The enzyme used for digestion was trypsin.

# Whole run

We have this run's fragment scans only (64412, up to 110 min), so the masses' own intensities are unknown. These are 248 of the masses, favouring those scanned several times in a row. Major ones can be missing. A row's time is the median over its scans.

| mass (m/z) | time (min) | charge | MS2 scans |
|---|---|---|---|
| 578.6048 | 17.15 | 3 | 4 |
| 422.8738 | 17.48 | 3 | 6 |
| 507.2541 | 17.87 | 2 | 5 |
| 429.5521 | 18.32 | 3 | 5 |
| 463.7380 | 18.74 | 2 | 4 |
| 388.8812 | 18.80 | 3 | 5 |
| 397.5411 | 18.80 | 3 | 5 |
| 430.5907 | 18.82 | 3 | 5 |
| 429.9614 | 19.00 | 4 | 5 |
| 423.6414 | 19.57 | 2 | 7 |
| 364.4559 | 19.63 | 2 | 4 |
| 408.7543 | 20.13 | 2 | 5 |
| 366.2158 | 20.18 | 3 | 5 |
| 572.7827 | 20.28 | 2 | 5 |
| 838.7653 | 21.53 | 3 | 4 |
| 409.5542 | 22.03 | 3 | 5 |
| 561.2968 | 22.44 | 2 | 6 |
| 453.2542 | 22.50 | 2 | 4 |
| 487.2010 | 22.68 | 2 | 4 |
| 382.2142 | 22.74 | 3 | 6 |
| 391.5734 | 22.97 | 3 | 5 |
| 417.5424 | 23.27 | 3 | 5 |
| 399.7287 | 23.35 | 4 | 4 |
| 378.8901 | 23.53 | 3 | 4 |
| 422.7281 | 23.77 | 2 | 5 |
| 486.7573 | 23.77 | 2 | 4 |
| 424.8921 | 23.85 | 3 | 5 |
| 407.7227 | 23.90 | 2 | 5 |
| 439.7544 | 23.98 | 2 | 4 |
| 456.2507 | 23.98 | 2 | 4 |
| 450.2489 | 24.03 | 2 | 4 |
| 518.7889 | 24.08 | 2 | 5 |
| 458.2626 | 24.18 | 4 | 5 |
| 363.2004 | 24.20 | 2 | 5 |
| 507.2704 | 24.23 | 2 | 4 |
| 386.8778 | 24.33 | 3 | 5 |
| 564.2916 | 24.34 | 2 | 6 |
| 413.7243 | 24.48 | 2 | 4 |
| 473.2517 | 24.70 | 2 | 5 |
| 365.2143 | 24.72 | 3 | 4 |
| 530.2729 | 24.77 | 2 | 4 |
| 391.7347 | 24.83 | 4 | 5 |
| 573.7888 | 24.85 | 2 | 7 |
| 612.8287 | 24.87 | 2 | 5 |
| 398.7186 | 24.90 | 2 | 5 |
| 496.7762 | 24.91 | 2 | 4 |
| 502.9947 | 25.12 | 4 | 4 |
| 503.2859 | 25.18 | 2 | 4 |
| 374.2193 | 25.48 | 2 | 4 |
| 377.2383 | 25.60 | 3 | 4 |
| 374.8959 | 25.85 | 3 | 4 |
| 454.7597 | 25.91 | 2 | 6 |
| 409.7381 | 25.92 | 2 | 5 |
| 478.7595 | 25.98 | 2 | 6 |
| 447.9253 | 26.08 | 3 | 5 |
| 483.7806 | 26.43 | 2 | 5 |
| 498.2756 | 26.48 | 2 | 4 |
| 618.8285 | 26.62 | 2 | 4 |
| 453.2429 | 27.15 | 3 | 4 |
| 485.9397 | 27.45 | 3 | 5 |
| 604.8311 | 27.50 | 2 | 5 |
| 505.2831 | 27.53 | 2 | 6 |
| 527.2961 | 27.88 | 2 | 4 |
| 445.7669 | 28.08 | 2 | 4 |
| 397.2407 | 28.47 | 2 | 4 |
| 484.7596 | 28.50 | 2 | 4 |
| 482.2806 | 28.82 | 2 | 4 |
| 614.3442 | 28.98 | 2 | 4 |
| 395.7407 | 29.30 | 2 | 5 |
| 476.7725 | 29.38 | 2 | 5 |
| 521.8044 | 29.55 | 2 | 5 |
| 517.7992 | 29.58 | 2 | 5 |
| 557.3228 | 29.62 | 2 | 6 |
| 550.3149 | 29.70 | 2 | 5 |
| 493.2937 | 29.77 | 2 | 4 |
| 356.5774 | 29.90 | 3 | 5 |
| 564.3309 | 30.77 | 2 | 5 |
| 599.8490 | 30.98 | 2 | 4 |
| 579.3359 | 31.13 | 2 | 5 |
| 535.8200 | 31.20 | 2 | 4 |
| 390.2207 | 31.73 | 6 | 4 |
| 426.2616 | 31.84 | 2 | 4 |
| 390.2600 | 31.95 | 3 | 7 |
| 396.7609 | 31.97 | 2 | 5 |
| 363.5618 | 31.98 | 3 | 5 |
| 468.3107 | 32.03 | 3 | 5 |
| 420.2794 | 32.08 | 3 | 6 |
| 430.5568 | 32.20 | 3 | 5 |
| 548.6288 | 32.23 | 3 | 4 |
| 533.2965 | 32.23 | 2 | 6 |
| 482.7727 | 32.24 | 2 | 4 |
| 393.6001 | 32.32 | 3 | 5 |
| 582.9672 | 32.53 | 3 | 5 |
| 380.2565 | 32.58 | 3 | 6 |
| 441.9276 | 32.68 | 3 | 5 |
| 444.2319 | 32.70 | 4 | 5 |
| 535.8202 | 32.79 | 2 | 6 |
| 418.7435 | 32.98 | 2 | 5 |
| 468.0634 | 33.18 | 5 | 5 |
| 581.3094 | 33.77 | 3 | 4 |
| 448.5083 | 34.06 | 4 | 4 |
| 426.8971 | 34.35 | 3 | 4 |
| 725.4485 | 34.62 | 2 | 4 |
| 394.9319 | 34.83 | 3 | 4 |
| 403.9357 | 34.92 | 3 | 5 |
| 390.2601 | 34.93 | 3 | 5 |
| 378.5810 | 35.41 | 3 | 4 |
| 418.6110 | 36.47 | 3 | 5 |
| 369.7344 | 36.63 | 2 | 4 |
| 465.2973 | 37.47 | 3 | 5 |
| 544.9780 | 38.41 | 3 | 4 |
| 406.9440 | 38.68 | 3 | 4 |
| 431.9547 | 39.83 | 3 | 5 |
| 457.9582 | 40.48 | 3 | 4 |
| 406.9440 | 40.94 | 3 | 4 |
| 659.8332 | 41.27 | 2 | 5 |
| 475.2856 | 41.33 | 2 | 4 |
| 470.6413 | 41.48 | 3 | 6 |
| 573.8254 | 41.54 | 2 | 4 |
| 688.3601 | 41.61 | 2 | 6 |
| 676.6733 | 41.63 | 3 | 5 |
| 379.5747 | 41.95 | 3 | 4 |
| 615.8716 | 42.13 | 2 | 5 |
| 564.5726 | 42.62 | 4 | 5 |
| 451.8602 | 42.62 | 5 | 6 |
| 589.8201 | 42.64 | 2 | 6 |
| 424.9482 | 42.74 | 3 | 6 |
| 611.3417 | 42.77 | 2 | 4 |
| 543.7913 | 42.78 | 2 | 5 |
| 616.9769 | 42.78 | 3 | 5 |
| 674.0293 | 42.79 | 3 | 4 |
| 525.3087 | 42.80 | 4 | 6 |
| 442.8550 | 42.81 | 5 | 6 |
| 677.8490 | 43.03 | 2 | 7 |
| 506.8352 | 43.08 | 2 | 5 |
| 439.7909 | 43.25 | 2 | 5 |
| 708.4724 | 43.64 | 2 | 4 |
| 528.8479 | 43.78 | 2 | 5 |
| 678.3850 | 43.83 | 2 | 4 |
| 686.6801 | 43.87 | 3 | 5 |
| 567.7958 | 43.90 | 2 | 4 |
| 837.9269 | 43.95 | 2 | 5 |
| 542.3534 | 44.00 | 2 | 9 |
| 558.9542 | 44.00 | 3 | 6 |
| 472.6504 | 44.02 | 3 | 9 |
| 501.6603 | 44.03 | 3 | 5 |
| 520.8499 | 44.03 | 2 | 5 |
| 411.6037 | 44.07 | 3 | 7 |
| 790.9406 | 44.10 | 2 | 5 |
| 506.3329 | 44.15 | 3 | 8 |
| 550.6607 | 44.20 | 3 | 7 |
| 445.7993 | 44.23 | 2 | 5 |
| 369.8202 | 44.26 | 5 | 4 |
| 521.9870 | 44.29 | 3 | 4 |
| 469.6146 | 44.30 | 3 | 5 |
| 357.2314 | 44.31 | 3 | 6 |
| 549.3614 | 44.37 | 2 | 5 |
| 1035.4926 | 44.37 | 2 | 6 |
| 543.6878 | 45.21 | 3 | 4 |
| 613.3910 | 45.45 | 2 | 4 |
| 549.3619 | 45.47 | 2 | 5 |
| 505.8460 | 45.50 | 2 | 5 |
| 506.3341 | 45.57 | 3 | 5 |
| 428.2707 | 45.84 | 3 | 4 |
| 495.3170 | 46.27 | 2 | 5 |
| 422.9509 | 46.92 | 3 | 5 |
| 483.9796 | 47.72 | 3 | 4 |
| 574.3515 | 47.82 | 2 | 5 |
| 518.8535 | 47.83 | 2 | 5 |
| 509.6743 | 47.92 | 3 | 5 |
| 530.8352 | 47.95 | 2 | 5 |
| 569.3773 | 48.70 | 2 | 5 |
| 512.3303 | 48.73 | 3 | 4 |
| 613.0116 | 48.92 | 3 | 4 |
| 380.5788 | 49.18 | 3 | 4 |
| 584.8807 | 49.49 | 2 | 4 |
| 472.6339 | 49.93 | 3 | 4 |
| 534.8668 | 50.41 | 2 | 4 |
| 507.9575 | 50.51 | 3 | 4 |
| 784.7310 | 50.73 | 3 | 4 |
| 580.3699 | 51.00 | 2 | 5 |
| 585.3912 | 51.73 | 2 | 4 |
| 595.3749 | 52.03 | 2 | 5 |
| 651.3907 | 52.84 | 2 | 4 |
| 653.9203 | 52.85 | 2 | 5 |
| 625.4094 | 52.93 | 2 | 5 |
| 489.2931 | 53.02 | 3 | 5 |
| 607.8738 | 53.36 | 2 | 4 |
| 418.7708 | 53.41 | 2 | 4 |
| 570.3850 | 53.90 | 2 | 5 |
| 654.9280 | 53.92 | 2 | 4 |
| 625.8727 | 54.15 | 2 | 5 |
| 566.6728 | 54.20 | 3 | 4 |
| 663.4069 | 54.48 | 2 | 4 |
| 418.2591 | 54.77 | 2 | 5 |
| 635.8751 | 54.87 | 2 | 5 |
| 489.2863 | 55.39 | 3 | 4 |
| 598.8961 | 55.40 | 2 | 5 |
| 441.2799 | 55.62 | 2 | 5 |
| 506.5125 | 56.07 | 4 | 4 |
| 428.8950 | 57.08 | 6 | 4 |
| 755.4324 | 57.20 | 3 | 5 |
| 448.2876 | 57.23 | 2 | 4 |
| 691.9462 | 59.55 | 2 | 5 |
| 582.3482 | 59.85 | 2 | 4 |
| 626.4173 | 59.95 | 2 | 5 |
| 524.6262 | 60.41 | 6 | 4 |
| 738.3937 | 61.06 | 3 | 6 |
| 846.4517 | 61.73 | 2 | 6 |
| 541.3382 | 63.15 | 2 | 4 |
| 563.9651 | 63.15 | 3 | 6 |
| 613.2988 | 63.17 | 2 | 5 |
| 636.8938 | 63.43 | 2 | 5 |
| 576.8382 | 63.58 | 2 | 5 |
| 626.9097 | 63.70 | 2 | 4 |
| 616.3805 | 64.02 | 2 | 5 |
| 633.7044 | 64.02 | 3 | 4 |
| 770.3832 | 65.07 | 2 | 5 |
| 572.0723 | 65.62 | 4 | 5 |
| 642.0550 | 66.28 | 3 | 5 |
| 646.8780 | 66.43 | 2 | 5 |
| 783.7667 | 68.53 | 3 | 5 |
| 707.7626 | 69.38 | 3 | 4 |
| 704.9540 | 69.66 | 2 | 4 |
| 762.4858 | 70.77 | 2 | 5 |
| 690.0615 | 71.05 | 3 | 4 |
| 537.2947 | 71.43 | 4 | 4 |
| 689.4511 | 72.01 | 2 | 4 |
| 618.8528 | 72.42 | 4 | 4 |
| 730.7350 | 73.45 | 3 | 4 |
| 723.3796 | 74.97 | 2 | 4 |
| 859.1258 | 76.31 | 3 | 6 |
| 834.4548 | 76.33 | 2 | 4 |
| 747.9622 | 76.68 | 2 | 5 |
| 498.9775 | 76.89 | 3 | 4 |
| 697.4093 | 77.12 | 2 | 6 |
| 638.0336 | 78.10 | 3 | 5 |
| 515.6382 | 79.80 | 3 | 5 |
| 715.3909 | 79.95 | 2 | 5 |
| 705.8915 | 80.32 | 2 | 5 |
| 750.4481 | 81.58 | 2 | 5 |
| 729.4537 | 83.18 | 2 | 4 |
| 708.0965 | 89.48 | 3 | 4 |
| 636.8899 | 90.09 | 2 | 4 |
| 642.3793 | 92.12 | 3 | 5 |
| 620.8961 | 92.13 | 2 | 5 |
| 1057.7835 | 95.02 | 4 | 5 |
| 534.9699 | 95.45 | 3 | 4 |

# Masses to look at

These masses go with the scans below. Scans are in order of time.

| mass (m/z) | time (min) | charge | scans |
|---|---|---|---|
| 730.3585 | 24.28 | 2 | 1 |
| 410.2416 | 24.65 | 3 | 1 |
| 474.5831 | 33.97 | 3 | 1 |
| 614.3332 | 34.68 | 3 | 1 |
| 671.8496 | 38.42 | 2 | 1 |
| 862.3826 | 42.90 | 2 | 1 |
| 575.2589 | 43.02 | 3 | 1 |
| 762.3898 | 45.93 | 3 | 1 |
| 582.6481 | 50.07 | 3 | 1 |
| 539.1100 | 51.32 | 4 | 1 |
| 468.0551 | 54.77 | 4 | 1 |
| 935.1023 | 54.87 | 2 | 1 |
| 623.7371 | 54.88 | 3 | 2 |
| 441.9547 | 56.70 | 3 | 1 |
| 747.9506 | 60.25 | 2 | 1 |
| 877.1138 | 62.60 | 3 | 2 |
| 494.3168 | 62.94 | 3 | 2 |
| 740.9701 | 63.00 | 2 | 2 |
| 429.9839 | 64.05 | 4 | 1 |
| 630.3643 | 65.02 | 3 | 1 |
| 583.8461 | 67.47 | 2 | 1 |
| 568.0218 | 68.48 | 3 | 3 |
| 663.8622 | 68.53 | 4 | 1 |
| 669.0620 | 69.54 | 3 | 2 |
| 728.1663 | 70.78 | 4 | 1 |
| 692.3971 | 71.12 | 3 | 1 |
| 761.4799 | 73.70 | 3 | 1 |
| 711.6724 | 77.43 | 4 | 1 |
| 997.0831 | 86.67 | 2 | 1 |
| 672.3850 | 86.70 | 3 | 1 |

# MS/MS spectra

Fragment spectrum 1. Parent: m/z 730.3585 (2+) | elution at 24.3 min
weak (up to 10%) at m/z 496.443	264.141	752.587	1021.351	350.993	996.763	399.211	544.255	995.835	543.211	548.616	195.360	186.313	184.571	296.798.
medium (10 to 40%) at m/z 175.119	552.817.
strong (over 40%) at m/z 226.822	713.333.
Fragment annotation: no assignments
Putative peptide: unassigned

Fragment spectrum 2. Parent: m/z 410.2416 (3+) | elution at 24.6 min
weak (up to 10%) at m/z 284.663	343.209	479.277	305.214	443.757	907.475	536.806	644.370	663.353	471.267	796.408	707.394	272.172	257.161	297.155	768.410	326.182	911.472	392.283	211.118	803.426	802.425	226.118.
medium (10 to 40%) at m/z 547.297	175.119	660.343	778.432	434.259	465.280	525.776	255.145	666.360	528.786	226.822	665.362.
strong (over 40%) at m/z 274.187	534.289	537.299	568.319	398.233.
Fragment annotation: y1 175.119, y2-NH3 255.145, y2 272.172, y5++ 284.663, internal PQA 297.155, tag ion 305.214, y3-NH3 326.182, y3 343.209, y7++ 398.233, b1 434.259, b5++ 443.757, y4 471.267, b6++ 479.277, y5 568.319, b3-NH3 644.370, y6-NH3 707.394, y7-NH3 778.432
Putative peptide: (tmtpro)-EARPQAPR
Reliability: 99%

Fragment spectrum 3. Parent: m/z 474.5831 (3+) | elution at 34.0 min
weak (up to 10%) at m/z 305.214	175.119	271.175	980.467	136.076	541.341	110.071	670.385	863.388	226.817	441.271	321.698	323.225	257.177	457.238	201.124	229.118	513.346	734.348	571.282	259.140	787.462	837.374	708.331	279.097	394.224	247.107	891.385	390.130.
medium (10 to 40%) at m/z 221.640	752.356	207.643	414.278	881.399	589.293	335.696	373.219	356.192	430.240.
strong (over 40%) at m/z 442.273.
Fragment annotation: H immonium 110.071, Y immonium 136.076, y1 175.119, internal VE-CO 201.124, b1++ 221.640, internal VE 229.118, y2-NH3 259.140, b2++ 271.175, internal YD 279.097, tag ion 305.214, b3++ 335.696, y3-NH3 356.192, y3 373.219, a1 414.278, b1 442.273, y4-NH3 457.238, a2 513.346, b2 541.341, y5-H2O 571.282, y5 589.293, b3 670.385, y6-H2O 734.348, y6 752.356, y7-H2O 863.388, y7 881.399, y8 980.467
Putative peptide: (tmtpro)-HVEYDTPTR
Reliability: 99%

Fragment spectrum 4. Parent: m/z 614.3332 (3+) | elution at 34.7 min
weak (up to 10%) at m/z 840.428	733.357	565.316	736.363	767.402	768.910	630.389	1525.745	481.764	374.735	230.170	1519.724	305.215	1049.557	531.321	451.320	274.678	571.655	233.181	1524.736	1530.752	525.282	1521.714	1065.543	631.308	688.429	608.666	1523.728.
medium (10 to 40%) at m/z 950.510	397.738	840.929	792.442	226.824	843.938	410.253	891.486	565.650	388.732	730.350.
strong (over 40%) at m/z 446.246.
Fragment annotation: b2++ 274.678, tag ion 305.215, b4++ 388.732, b5++ 446.246, b6++ 481.764, b7++ 525.282, b2-NH3 531.321, precursor-NH3+++ 608.666, b3-NH3 630.389, internal ASPK(tmtpro) 688.429, y4 792.442, b5 891.486, y6 950.510, b7 1049.557, y7 1065.543
Putative peptide: (tmtpro)-SRVEN(deam)ASPK(tmtpro)DE
Reliability: 99%

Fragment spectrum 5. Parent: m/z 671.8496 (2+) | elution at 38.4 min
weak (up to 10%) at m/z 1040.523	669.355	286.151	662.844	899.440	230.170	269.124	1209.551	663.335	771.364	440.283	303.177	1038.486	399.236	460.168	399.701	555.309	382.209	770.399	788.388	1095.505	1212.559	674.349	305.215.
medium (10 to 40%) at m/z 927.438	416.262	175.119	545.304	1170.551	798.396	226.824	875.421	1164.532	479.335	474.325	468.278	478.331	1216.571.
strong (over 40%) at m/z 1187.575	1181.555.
Fragment annotation: y1 175.119, y2-NH3 286.151, y2 303.177, tag ion 305.215, y3-NH3 399.236, y3 416.262, a1 440.283, internal SNEE 460.168, b1 468.278, y4 545.304, b2 555.309, precursor-H2O++ 662.844, precursor-NH3++ 663.335, b3 669.355, y5 674.349, a4 770.399, y6-NH3 771.364, y6 788.388, b4 798.396, y7 875.421, a5 899.440, b5 927.438, b6 1040.523
Putative peptide: (tmtpro)-YSNEELQR
Reliability: 99%

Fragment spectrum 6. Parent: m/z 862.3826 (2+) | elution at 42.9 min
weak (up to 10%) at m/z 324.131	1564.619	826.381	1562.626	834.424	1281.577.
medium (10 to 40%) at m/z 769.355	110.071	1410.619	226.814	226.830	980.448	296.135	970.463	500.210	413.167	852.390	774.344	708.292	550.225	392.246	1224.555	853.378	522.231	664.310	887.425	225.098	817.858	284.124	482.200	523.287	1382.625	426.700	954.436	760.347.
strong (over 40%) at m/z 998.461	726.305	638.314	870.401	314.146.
Fragment annotation: H immonium 110.071, internal HS 225.098, internal PEG 284.124, y3-H2O 296.135, y3 314.146, internal GEH 324.131, b1 392.246, internal PEGE 413.167, y5-H2O 482.200, y5 500.210, b2 523.287, internal PEGEH 550.225, b3 638.314, y7-H2O 708.292, y7 726.305, b4 769.355, b11++ 774.344, b12++ 817.858, b5-H2O 852.390, precursor-H2O++ 853.378, b5 870.401, a6 970.463, b6-H2O 980.448, b6 998.461, b8 1224.555, b9 1281.577, a10 1382.625, b10 1410.619
Putative peptide: (tmtpro)-SMDMTQPEGEHSA
Reliability: 99%

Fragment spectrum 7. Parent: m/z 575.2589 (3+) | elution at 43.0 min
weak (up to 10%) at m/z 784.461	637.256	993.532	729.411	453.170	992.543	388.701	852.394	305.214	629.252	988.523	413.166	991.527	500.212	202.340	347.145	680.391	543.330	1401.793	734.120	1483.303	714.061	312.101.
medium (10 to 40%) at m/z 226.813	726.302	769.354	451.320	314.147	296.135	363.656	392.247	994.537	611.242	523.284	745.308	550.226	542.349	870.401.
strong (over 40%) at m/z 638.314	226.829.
Same neutral mass as scan 6, in a different charge state and at about the same time. Recurring here: that scan's b1, b2, b3, b4, b5, y3, y5 and y7.
Fragment annotation: y3-H2O 296.135, tag ion 305.214, y3 314.147, y7++ 363.656, b1 392.247, internal PEGE 413.166, internal EGEH 453.170, y5 500.212, b2 523.284, internal PEGEH 550.226, y6-H2O 611.242, y6 629.252, internal PEGEHS 637.256, b3 638.314, y7 726.302, b4 769.354, b5-H2O 852.394, b5 870.401
Putative peptide: (tmtpro)-SMDMTQPEGEHSA
Reliability: 99%

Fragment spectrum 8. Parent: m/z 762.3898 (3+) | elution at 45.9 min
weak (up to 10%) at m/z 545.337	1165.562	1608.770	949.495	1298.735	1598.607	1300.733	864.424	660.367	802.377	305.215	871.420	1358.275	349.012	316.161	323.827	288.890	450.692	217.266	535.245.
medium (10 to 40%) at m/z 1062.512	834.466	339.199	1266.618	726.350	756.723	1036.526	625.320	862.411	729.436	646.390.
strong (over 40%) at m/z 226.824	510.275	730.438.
Fragment annotation: tag ion 305.215, y3-NH3 316.161, b3++ 339.199, b6++ 510.275, y5 545.337, b8++ 625.320, y6 646.390, b3-NH3 660.367, b10++ 726.350, y8 834.466, y9 949.495, y10 1036.526, y11 1165.562, y12 1266.618, y15 1608.770
Putative peptide: (tmtpro)-RTDLNDTESDSTTLVASR
Reliability: 99%

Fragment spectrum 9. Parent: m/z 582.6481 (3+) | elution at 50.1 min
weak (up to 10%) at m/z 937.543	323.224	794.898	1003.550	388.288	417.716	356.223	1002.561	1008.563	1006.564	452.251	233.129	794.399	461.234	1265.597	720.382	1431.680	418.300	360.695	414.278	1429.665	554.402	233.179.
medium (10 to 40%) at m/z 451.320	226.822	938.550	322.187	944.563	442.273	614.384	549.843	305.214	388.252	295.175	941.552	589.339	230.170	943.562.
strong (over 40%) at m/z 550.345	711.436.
Fragment annotation: b2++ 295.175, tag ion 305.214, y3++ 356.223, b3++ 360.695, a1 414.278, b4++ 417.716, b1 442.273, y1 451.320, b5++ 461.234, b2 589.339, y2 614.384, y3 711.436, b3 720.382
Putative peptide: (tmtpro)-HFMNSNPYK(tmtpro)
Reliability: 99%

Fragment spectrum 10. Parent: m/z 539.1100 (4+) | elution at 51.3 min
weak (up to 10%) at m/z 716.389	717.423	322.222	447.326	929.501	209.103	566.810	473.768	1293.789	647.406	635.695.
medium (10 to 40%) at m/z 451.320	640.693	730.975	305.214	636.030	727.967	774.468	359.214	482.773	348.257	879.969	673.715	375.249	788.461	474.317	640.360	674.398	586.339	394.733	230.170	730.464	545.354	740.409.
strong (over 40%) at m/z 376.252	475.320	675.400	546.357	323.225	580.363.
Fragment annotation: no assignments
Putative peptide: no reliable match

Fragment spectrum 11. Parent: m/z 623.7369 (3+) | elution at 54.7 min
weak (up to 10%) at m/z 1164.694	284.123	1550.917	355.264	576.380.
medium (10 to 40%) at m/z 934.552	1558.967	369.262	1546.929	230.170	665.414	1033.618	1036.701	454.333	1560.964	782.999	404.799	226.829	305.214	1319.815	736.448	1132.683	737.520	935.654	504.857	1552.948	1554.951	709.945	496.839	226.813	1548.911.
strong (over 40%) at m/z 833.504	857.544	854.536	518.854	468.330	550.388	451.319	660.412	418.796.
Fragment annotation: internal PAD 284.123, tag ion 305.214, b1++ 369.262, b2++ 418.796, y1 451.319, b3++ 468.330, b4++ 518.854, y2 550.388, b7++ 660.412, y3 665.414, b8++ 709.945, y4 736.448, b1 737.520, y5 833.504, y6 934.552, b3 935.654, y7 1033.618, b4 1036.701, y8 1132.683, b7 1319.815
Putative peptide: (tmtpro)-K(tmtpro)VVTPADVK(tmtpro)
Reliability: 99%

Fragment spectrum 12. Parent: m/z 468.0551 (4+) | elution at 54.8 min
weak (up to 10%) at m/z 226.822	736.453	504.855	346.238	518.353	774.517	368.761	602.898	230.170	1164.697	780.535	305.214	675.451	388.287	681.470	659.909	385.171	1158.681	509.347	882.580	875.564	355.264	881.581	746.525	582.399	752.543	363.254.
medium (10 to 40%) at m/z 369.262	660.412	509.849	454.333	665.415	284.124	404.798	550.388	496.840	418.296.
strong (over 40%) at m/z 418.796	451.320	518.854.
Same neutral mass as scan 11, at another charge and at about the same time. Recurring here: that scan's b1++, b2++, b4++, b7++, y1, y2, y3 and y4.
Fragment annotation: internal PAD 284.124, tag ion 305.214, b1++ 369.262, internal TPAD 385.171, b2++ 418.796, y1 451.320, b4-H2O++ 509.849, b4++ 518.854, y2 550.388, b6++ 602.898, b7++ 660.412, y3 665.415, y4 736.453
Putative peptide: (tmtpro)-K(tmtpro)VVTPADVK(tmtpro)
Reliability: 99%

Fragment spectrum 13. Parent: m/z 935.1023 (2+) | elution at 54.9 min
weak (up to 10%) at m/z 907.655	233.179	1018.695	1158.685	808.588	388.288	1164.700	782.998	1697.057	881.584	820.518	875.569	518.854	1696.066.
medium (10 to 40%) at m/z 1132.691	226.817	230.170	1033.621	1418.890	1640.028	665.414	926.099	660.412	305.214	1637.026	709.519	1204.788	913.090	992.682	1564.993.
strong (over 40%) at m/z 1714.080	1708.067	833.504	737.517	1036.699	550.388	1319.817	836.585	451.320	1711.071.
The same neutral mass as scan 11, at another charge and at about the same time. The peaks in common include that scan's b7, b7++, y1, y2, y3, y5, y7 and y8.
Fragment annotation: tag ion 305.214, y1 451.320, b4++ 518.854, y2 550.388, b7++ 660.412, y3 665.414, a1 709.519, b1 737.517, a2 808.588, y5 833.504, b2 836.585, a3 907.655, precursor-H2O++ 926.099, b4-H2O 1018.695, y7 1033.621, b4 1036.699, y8 1132.691, b6 1204.788, b7 1319.817, b8 1418.890
Putative peptide: (tmtpro)-K(tmtpro)VVTPADVK(tmtpro)
Reliability: 99%

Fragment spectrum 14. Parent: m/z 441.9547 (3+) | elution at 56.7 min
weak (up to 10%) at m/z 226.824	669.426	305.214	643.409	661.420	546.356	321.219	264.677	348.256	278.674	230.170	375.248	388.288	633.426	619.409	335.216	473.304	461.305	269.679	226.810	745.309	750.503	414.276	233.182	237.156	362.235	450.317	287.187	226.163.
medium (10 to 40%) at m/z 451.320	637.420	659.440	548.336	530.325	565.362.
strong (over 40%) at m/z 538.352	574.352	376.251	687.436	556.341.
Fragment annotation: y1++ 226.163, y2++ 269.679, tag ion 305.214, a1 348.256, b1 376.251, y1 451.320, b2 473.304, y2 538.352, a3 546.356, b3-H2O 556.341, b3 574.352, y3-H2O 619.409, y3 637.420, a4 659.440, b4-H2O 669.426, b4 687.436, y4 750.503
Putative peptide: (tmtpro)-APTLVSK(tmtpro)
Reliability: 99%

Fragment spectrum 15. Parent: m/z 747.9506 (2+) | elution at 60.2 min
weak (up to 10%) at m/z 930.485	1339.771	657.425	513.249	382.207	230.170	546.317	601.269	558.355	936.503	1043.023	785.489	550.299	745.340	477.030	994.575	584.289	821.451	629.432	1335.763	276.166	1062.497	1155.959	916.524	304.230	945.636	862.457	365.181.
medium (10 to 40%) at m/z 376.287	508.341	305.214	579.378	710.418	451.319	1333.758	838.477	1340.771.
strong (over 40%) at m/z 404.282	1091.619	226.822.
Fragment annotation: tag ion 305.214, a1 376.287, internal PGVQ 382.207, b1 404.282, y1 451.319, y2 508.341, internal PGVQM 513.249, y8++ 546.317, b3 558.355, y3 579.378, internal PGVQMA 584.289, a4 629.432, b4 657.425, y4 710.418, b5 785.489, y5-NH3 821.451, y5 838.477, b6 916.524, y7 994.575, y8 1091.619
Putative peptide: (tmtpro)-VPGVQMAGK(tmtpro)
Reliability: 99%

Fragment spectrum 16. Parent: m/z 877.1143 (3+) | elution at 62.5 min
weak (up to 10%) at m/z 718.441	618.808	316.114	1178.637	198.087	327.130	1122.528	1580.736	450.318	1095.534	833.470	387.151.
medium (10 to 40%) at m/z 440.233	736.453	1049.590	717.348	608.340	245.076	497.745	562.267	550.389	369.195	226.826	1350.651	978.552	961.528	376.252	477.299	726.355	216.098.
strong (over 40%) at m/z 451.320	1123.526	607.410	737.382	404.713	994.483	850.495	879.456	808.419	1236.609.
Fragment annotation: internal NT-H2O 198.087, internal NT 216.098, internal DE 245.076, internal ADE 316.114, b1 376.252, internal EAAD 387.151, y1 451.320, b2 477.299, y2 550.389, y3 607.410, b3 608.340, y4-H2O 718.441, y4 736.453, b4 737.382, b5 808.419, y5-NH3 833.470, y5 850.495, b6 879.456, y6-NH3 961.528, y6 978.552, b7 994.483, y7 1049.590, a8 1095.534, b8 1123.526, y8 1178.637, b9 1236.609, b10 1350.651, b12 1580.736
Putative peptide: (tmtpro)-ATMEAADEINTEAQNEGVK(tmtpro)
Reliability: 99%

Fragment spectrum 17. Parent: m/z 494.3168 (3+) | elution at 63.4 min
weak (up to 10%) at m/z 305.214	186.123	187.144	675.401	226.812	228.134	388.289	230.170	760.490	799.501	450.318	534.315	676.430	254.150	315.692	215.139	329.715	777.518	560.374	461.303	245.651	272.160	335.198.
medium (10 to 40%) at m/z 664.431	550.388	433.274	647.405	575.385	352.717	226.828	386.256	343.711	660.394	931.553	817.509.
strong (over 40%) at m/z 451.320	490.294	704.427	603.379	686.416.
Fragment annotation: internal LT-CO 187.144, internal LT 215.139, internal LN 228.134, internal GLT-H2O 254.150, internal GLT 272.160, tag ion 305.214, b1 433.274, y1 451.320, b2 490.294, y2 550.388, a3 575.385, b3 603.379, y3-NH3 647.405, y3 664.431, a4 676.430, b4-H2O 686.416, b4 704.427, y4-NH3 760.490, y4 777.518, b5-H2O 799.501, b5 817.509, b6 931.553
Putative peptide: (tmtpro)-QGLTLNVK(tmtpro)
Reliability: 99%

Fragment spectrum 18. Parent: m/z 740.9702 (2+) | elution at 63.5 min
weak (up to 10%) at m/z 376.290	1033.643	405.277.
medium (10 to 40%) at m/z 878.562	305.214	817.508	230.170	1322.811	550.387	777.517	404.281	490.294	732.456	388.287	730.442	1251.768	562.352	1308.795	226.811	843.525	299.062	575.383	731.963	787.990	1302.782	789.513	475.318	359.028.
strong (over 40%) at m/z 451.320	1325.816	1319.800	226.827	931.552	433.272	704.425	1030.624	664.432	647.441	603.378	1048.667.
The same neutral mass as scan 17, at another charge and at about the same time. The peaks in common include scan 17's b3, b4, b5, b6, y1, y2, y3 and y4.
Fragment annotation: tag ion 305.214, a1 405.277, b1 433.272, y1 451.320, b2 490.294, y2 550.387, a3 575.383, b3 603.378, y3 664.432, b4 704.425, precursor-H2O++ 731.963, precursor-NH3++ 732.456, y4 777.517, a5 789.513, b5 817.508, y5 878.562, b6 931.552, b7 1030.624, y7 1048.667
Putative peptide: (tmtpro)-QGLTLNVK(tmtpro)
Reliability: 99%
Looks chimeric with: (tmtpro)-VASPAIVEAK(tmtpro)PVK(tmtpro) [z=3] - b2 475.318, b3 562.352, y3 647.441, b5 730.442, b6 843.525

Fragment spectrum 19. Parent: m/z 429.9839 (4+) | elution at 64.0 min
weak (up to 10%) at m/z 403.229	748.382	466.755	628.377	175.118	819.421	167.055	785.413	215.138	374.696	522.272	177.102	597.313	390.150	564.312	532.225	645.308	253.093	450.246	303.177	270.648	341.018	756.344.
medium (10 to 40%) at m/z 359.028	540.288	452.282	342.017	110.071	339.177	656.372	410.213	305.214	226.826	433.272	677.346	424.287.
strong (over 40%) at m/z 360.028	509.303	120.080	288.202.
Fragment annotation: H immonium 110.071, F immonium 120.080, y1 175.118, internal HD 253.093, y4++ 270.648, y2 288.202, tag ion 305.214, y5++ 339.177, y6++ 374.696, internal HHD 390.150, y3 403.229, y7++ 410.213, a1 424.287, b1 452.282, y8++ 466.755, b2 509.303, y4-H2O 522.272, y4 540.288, a3 628.377, b3 656.372, y5 677.346, y6 748.382, b4 785.413, y7 819.421
Putative peptide: (tmtpro)-FGFELAAHHDLR
Reliability: 99%

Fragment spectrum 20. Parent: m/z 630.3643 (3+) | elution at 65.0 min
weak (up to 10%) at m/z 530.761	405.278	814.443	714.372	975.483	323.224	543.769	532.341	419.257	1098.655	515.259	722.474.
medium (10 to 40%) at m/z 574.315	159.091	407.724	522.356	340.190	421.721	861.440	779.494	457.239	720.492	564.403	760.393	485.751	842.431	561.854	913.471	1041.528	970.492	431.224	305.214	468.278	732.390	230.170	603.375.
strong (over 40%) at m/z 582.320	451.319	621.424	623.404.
Fragment annotation: tag ion 305.214, y1 451.319, b1 468.278, y2 564.403, b2 582.320, y3 621.424, y4 720.492, a4 814.443, b4 842.431, b5 913.471, b6 970.492, b7 1041.528
Putative peptide: (tmtpro)-YNPYAGAQVGLK(tmtpro)
Reliability: 99%

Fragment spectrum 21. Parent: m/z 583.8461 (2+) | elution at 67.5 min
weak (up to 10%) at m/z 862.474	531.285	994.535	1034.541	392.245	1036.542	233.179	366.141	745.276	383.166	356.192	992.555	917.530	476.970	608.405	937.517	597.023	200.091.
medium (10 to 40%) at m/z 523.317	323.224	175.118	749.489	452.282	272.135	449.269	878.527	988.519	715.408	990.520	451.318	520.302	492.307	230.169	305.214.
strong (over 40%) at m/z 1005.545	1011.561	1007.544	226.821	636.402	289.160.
Fragment annotation: y1 175.118, y2-NH3 272.135, y2 289.160, tag ion 305.214, b1 452.282, b2 523.317, y4 531.285, a3 608.405, b3 636.402, y6 715.408, b4 749.489, b5 878.527
Putative peptide: (tmtpro)-FALIENR
Reliability: 99%

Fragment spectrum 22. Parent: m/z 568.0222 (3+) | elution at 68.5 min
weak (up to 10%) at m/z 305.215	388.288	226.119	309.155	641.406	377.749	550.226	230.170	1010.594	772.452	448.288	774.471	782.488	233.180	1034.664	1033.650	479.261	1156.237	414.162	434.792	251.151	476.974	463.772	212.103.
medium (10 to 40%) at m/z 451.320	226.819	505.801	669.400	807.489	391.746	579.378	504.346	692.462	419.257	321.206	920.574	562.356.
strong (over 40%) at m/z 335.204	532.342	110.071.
Fragment annotation: H immonium 110.071, internal IH 251.151, tag ion 305.215, b4++ 335.204, b5++ 391.746, b2 419.257, b6++ 448.288, y1 451.320, internal HIID 479.261, a3 504.346, b7++ 505.801, b3 532.342, y2 579.378, a4 641.406, b4 669.400, y3 692.462, b5 782.488, y4 807.489, y5 920.574, b7 1010.594, y6 1033.650
Putative peptide: (tmtpro)-GGIHIIDLQK(tmtpro)
Reliability: 99%

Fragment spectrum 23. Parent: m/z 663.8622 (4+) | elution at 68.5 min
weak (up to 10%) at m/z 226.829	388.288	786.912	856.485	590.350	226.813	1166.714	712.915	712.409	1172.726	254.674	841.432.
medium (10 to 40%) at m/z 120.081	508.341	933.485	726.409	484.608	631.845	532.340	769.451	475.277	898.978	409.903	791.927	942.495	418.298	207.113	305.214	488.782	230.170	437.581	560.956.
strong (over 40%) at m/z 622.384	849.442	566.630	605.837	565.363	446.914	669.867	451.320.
Fragment annotation: F immonium 120.081, y2++ 254.674, tag ion 305.214, b9+++ 446.914, y1 451.320, b10+++ 484.608, b6++ 488.782, y2 508.341, y3 565.363, b12+++ 566.630, b3 590.350, b8++ 605.837, y4 622.384, b9++ 669.867, b10++ 726.409, y5 769.451, b11++ 791.927, b12++ 849.442, y6 856.485, b13++ 898.978, b14-H2O++ 933.485, b14++ 942.495
Putative peptide: (tmtpro)-GVEVMRPHQIMDVSFGGGK(tmtpro)
Reliability: 99%

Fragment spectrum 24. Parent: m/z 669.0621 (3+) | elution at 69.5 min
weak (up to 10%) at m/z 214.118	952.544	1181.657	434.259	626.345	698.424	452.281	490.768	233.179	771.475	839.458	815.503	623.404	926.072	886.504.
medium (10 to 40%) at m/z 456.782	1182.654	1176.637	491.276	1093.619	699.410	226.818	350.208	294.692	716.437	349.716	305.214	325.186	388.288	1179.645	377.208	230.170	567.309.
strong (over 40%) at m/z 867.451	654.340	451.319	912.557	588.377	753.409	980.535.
Fragment annotation: internal VN 214.118, y2++ 294.692, tag ion 305.214, internal PVQ 325.186, y3-NH3++ 350.208, b1 434.259, y1 451.319, y5++ 456.782, b2 491.276, y2 588.377, a3 626.345, b3 654.340, y3-H2O 698.424, y3-NH3 699.410, y3 716.437, b4 753.409, y4 815.503, a5 839.458, b5 867.451, y5 912.557, a6 952.544, b6 980.535, b7 1093.619
Putative peptide: (tmtpro)-EGYVNLLPVQHK(tmtpro)
Reliability: 99%

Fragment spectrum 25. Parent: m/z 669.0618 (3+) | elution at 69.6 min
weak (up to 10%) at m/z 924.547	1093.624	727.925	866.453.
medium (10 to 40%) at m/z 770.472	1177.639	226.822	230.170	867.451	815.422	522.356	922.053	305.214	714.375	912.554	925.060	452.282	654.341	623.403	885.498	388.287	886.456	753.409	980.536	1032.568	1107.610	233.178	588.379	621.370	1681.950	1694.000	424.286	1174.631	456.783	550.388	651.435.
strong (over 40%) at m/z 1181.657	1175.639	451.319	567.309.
Same precursor as scan 24 and at about the same time. Recurring here: that scan's b4, b5, b6, b7, y1, y2, y5 and y5++.
Fragment annotation: tag ion 305.214, y1 451.319, y5++ 456.783, y2 588.379, b3 654.341, b4 753.409, b5 867.451, y5 912.554, b6 980.536, b7 1093.624
Putative peptide: (tmtpro)-EGYVNLLPVQHK(tmtpro)
Reliability: 99%

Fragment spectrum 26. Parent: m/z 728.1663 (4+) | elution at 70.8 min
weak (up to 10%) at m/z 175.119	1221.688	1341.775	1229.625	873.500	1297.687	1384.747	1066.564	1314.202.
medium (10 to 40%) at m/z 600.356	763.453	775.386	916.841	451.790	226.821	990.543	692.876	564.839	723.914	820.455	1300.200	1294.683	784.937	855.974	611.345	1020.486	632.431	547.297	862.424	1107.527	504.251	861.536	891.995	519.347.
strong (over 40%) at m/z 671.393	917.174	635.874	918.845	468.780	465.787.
Fragment annotation: y1 175.119, b5++ 465.787, y6++ 468.780, y5 504.251, b7++ 564.839, b8++ 600.356, y9++ 611.345, b9++ 635.874, b10++ 671.393, y10++ 692.876, precursor-NH3++++ 723.914, b12++ 763.453, y12++ 784.937, y13++ 820.455, y14++ 855.974, b14++ 873.500, y17++ 990.543, y9 1221.688, b10 1341.775, y10 1384.747
Putative peptide: (tmtpro)-RIINEPTAAALAYGLDK(tmtpro)GTGNR
Reliability: 99%

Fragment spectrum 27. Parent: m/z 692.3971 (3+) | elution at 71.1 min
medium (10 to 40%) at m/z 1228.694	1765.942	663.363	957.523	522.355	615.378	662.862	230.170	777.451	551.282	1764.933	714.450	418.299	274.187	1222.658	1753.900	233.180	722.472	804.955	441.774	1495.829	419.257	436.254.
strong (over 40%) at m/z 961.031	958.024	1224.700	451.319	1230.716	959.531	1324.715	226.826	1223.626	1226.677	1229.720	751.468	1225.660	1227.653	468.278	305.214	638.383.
Fragment annotation: tag ion 305.214, y5++ 441.774, b1 468.278, b3 638.383, y9++ 662.862, y9++ isotope 663.363, b4 751.468, y8 1227.653, y9 1324.715
Putative peptide: (tmtpro)-YLGLPSEEAFK(tmtpro)GR
Reliability: 90%

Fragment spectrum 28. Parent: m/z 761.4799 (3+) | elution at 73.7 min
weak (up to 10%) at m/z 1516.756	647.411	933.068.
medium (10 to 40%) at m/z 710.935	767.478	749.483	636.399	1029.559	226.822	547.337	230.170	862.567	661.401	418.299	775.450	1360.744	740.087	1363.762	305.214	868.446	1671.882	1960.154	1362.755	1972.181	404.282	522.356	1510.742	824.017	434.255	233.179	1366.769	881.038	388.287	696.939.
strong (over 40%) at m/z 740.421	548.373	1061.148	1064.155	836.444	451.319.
Fragment annotation: tag ion 305.214, b1 418.299, y1 451.319, y2 522.356, b2 547.337, y3 636.399, b6++ 661.401, b7++ 710.935, y4 749.483, b8++ 767.478, b4 775.450, b9++ 824.017, y5 862.567, b10++ 881.038, y11++ 933.068
Putative peptide: (tmtpro)-IELDNK(tmtpro)VIINAK(tmtpro)
Reliability: 99%

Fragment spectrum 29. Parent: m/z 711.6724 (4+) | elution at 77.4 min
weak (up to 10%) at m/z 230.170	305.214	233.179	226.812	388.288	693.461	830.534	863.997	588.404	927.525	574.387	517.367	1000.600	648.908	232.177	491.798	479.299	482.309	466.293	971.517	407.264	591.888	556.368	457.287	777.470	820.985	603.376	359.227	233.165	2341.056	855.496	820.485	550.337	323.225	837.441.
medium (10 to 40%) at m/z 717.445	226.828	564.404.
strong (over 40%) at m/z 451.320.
Fragment annotation: tag ion 305.214, y1 451.320, b2 517.367, y4++ 556.368, y2 564.404, b3 588.404, y5++ 591.888, y6++ 648.908, b4 717.445, y9++ 820.485, y9++ isotope 820.985, b5 830.534, y10++ 863.997, b7-H2O 1000.600
Putative peptide: (tmtpro)-LVAEITSVSSQQNADK(tmtpro)LK(tmtpro)
Reliability: 99%

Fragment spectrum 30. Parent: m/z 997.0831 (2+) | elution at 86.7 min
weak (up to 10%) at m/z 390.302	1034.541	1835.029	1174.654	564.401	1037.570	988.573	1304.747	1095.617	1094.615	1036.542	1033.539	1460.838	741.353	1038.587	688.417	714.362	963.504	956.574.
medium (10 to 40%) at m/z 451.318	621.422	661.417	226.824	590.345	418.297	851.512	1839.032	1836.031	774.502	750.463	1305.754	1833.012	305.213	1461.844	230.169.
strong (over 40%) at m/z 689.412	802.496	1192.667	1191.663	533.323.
Fragment annotation: tag ion 305.213, a1 390.302, b1 418.297, y1 451.318, b2 533.323, y2 564.401, b3 590.345, y3 621.422, a4 661.417, b4 689.412, y4 750.463, a5 774.502, b5 802.496, y5 851.512, b7 956.574, precursor-NH3++ 988.573, y7 1094.615, y7 isotope 1095.617, y8 1191.663, y8 isotope 1192.667, y9 1304.747, y11 1460.838
Putative peptide: (tmtpro)-LDGVIPGWTEGLK(tmtpro)
Reliability: 99%

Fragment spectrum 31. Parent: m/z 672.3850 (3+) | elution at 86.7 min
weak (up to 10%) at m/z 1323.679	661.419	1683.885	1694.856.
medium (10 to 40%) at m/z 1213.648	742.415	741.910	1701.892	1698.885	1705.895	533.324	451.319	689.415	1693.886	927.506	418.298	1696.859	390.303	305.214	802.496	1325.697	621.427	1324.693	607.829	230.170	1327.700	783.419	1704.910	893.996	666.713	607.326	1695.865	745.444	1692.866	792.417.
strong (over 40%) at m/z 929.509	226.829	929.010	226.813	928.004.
Relative to scan 30, the neutral mass is about 21.98 Da heavier. Shared peaks include scan 30's b1, b2, b4, b5, y1 and y3. Shifted by that mass: that scan's y8 to 1213.648.
Fragment annotation: tag ion 305.214, a1 390.303, b1 418.298, y1 451.319, b2 533.324, y8++ 607.326, y8++ isotope 607.829, y3 621.427, a4 661.419, precursor-NH3+++ 666.713, b4 689.415, y11++ 741.910, y11++ isotope 742.415, b5 802.496, y8 1213.648
Putative peptide: (tmtpro)-LDGVIPGWTEGLK(tmtpro) with a sodium ion in place of a proton (+21.982 Da) (unlocalised)
Reliability: 90%

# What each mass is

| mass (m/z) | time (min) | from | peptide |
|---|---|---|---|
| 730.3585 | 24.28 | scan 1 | unlabelled |
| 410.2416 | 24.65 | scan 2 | (tmtpro)-EARPQAPR |
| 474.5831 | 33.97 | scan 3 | (tmtpro)-HVEYDTPTR |
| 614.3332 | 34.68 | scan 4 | (tmtpro)-SRVEN(deam)ASPK(tmtpro)DE |
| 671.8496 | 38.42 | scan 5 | (tmtpro)-YSNEELQR |
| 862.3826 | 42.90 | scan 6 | (tmtpro)-SMDMTQPEGEHSA |
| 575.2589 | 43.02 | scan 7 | (tmtpro)-SMDMTQPEGEHSA |
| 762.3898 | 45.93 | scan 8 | (tmtpro)-RTDLNDTESDSTTLVASR |
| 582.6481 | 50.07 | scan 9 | (tmtpro)-HFMNSNPYK(tmtpro) |
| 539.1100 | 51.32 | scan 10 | unlabelled |
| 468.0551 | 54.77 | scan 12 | (tmtpro)-K(tmtpro)VVTPADVK(tmtpro) |
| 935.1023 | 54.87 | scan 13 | (tmtpro)-K(tmtpro)VVTPADVK(tmtpro) |
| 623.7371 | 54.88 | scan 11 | (tmtpro)-K(tmtpro)VVTPADVK(tmtpro) |
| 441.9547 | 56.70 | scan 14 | (tmtpro)-APTLVSK(tmtpro) |
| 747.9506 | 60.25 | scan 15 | (tmtpro)-VPGVQMAGK(tmtpro) |
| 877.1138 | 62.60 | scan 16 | (tmtpro)-ATMEAADEINTEAQNEGVK(tmtpro) |
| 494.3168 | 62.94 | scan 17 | (tmtpro)-QGLTLNVK(tmtpro) |
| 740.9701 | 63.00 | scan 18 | (tmtpro)-QGLTLNVK(tmtpro) |
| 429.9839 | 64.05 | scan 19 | (tmtpro)-FGFELAAHHDLR |
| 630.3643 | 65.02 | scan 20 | (tmtpro)-YNPYAGAQVGLK(tmtpro) |
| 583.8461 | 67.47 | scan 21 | (tmtpro)-FALIENR |
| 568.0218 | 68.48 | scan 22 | (tmtpro)-GGIHIIDLQK(tmtpro) |
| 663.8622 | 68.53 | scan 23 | (tmtpro)-GVEVMRPHQIMDVSFGGGK(tmtpro) |
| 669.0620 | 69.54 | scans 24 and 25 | (tmtpro)-EGYVNLLPVQHK(tmtpro) |
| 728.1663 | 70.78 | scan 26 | (tmtpro)-RIINEPTAAALAYGLDK(tmtpro)GTGNR |
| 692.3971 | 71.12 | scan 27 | (tmtpro)-YLGLPSEEAFK(tmtpro)GR |
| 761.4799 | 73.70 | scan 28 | (tmtpro)-IELDNK(tmtpro)VIINAK(tmtpro) |
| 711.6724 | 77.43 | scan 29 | (tmtpro)-LVAEITSVSSQQNADK(tmtpro)LK(tmtpro) |
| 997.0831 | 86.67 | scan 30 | (tmtpro)-LDGVIPGWTEGLK(tmtpro) |
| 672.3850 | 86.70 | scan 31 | (tmtpro)-LDGVIPGWTEGLK(tmtpro) plus a sodium ion in place of a proton (+21.982 Da), site not determined |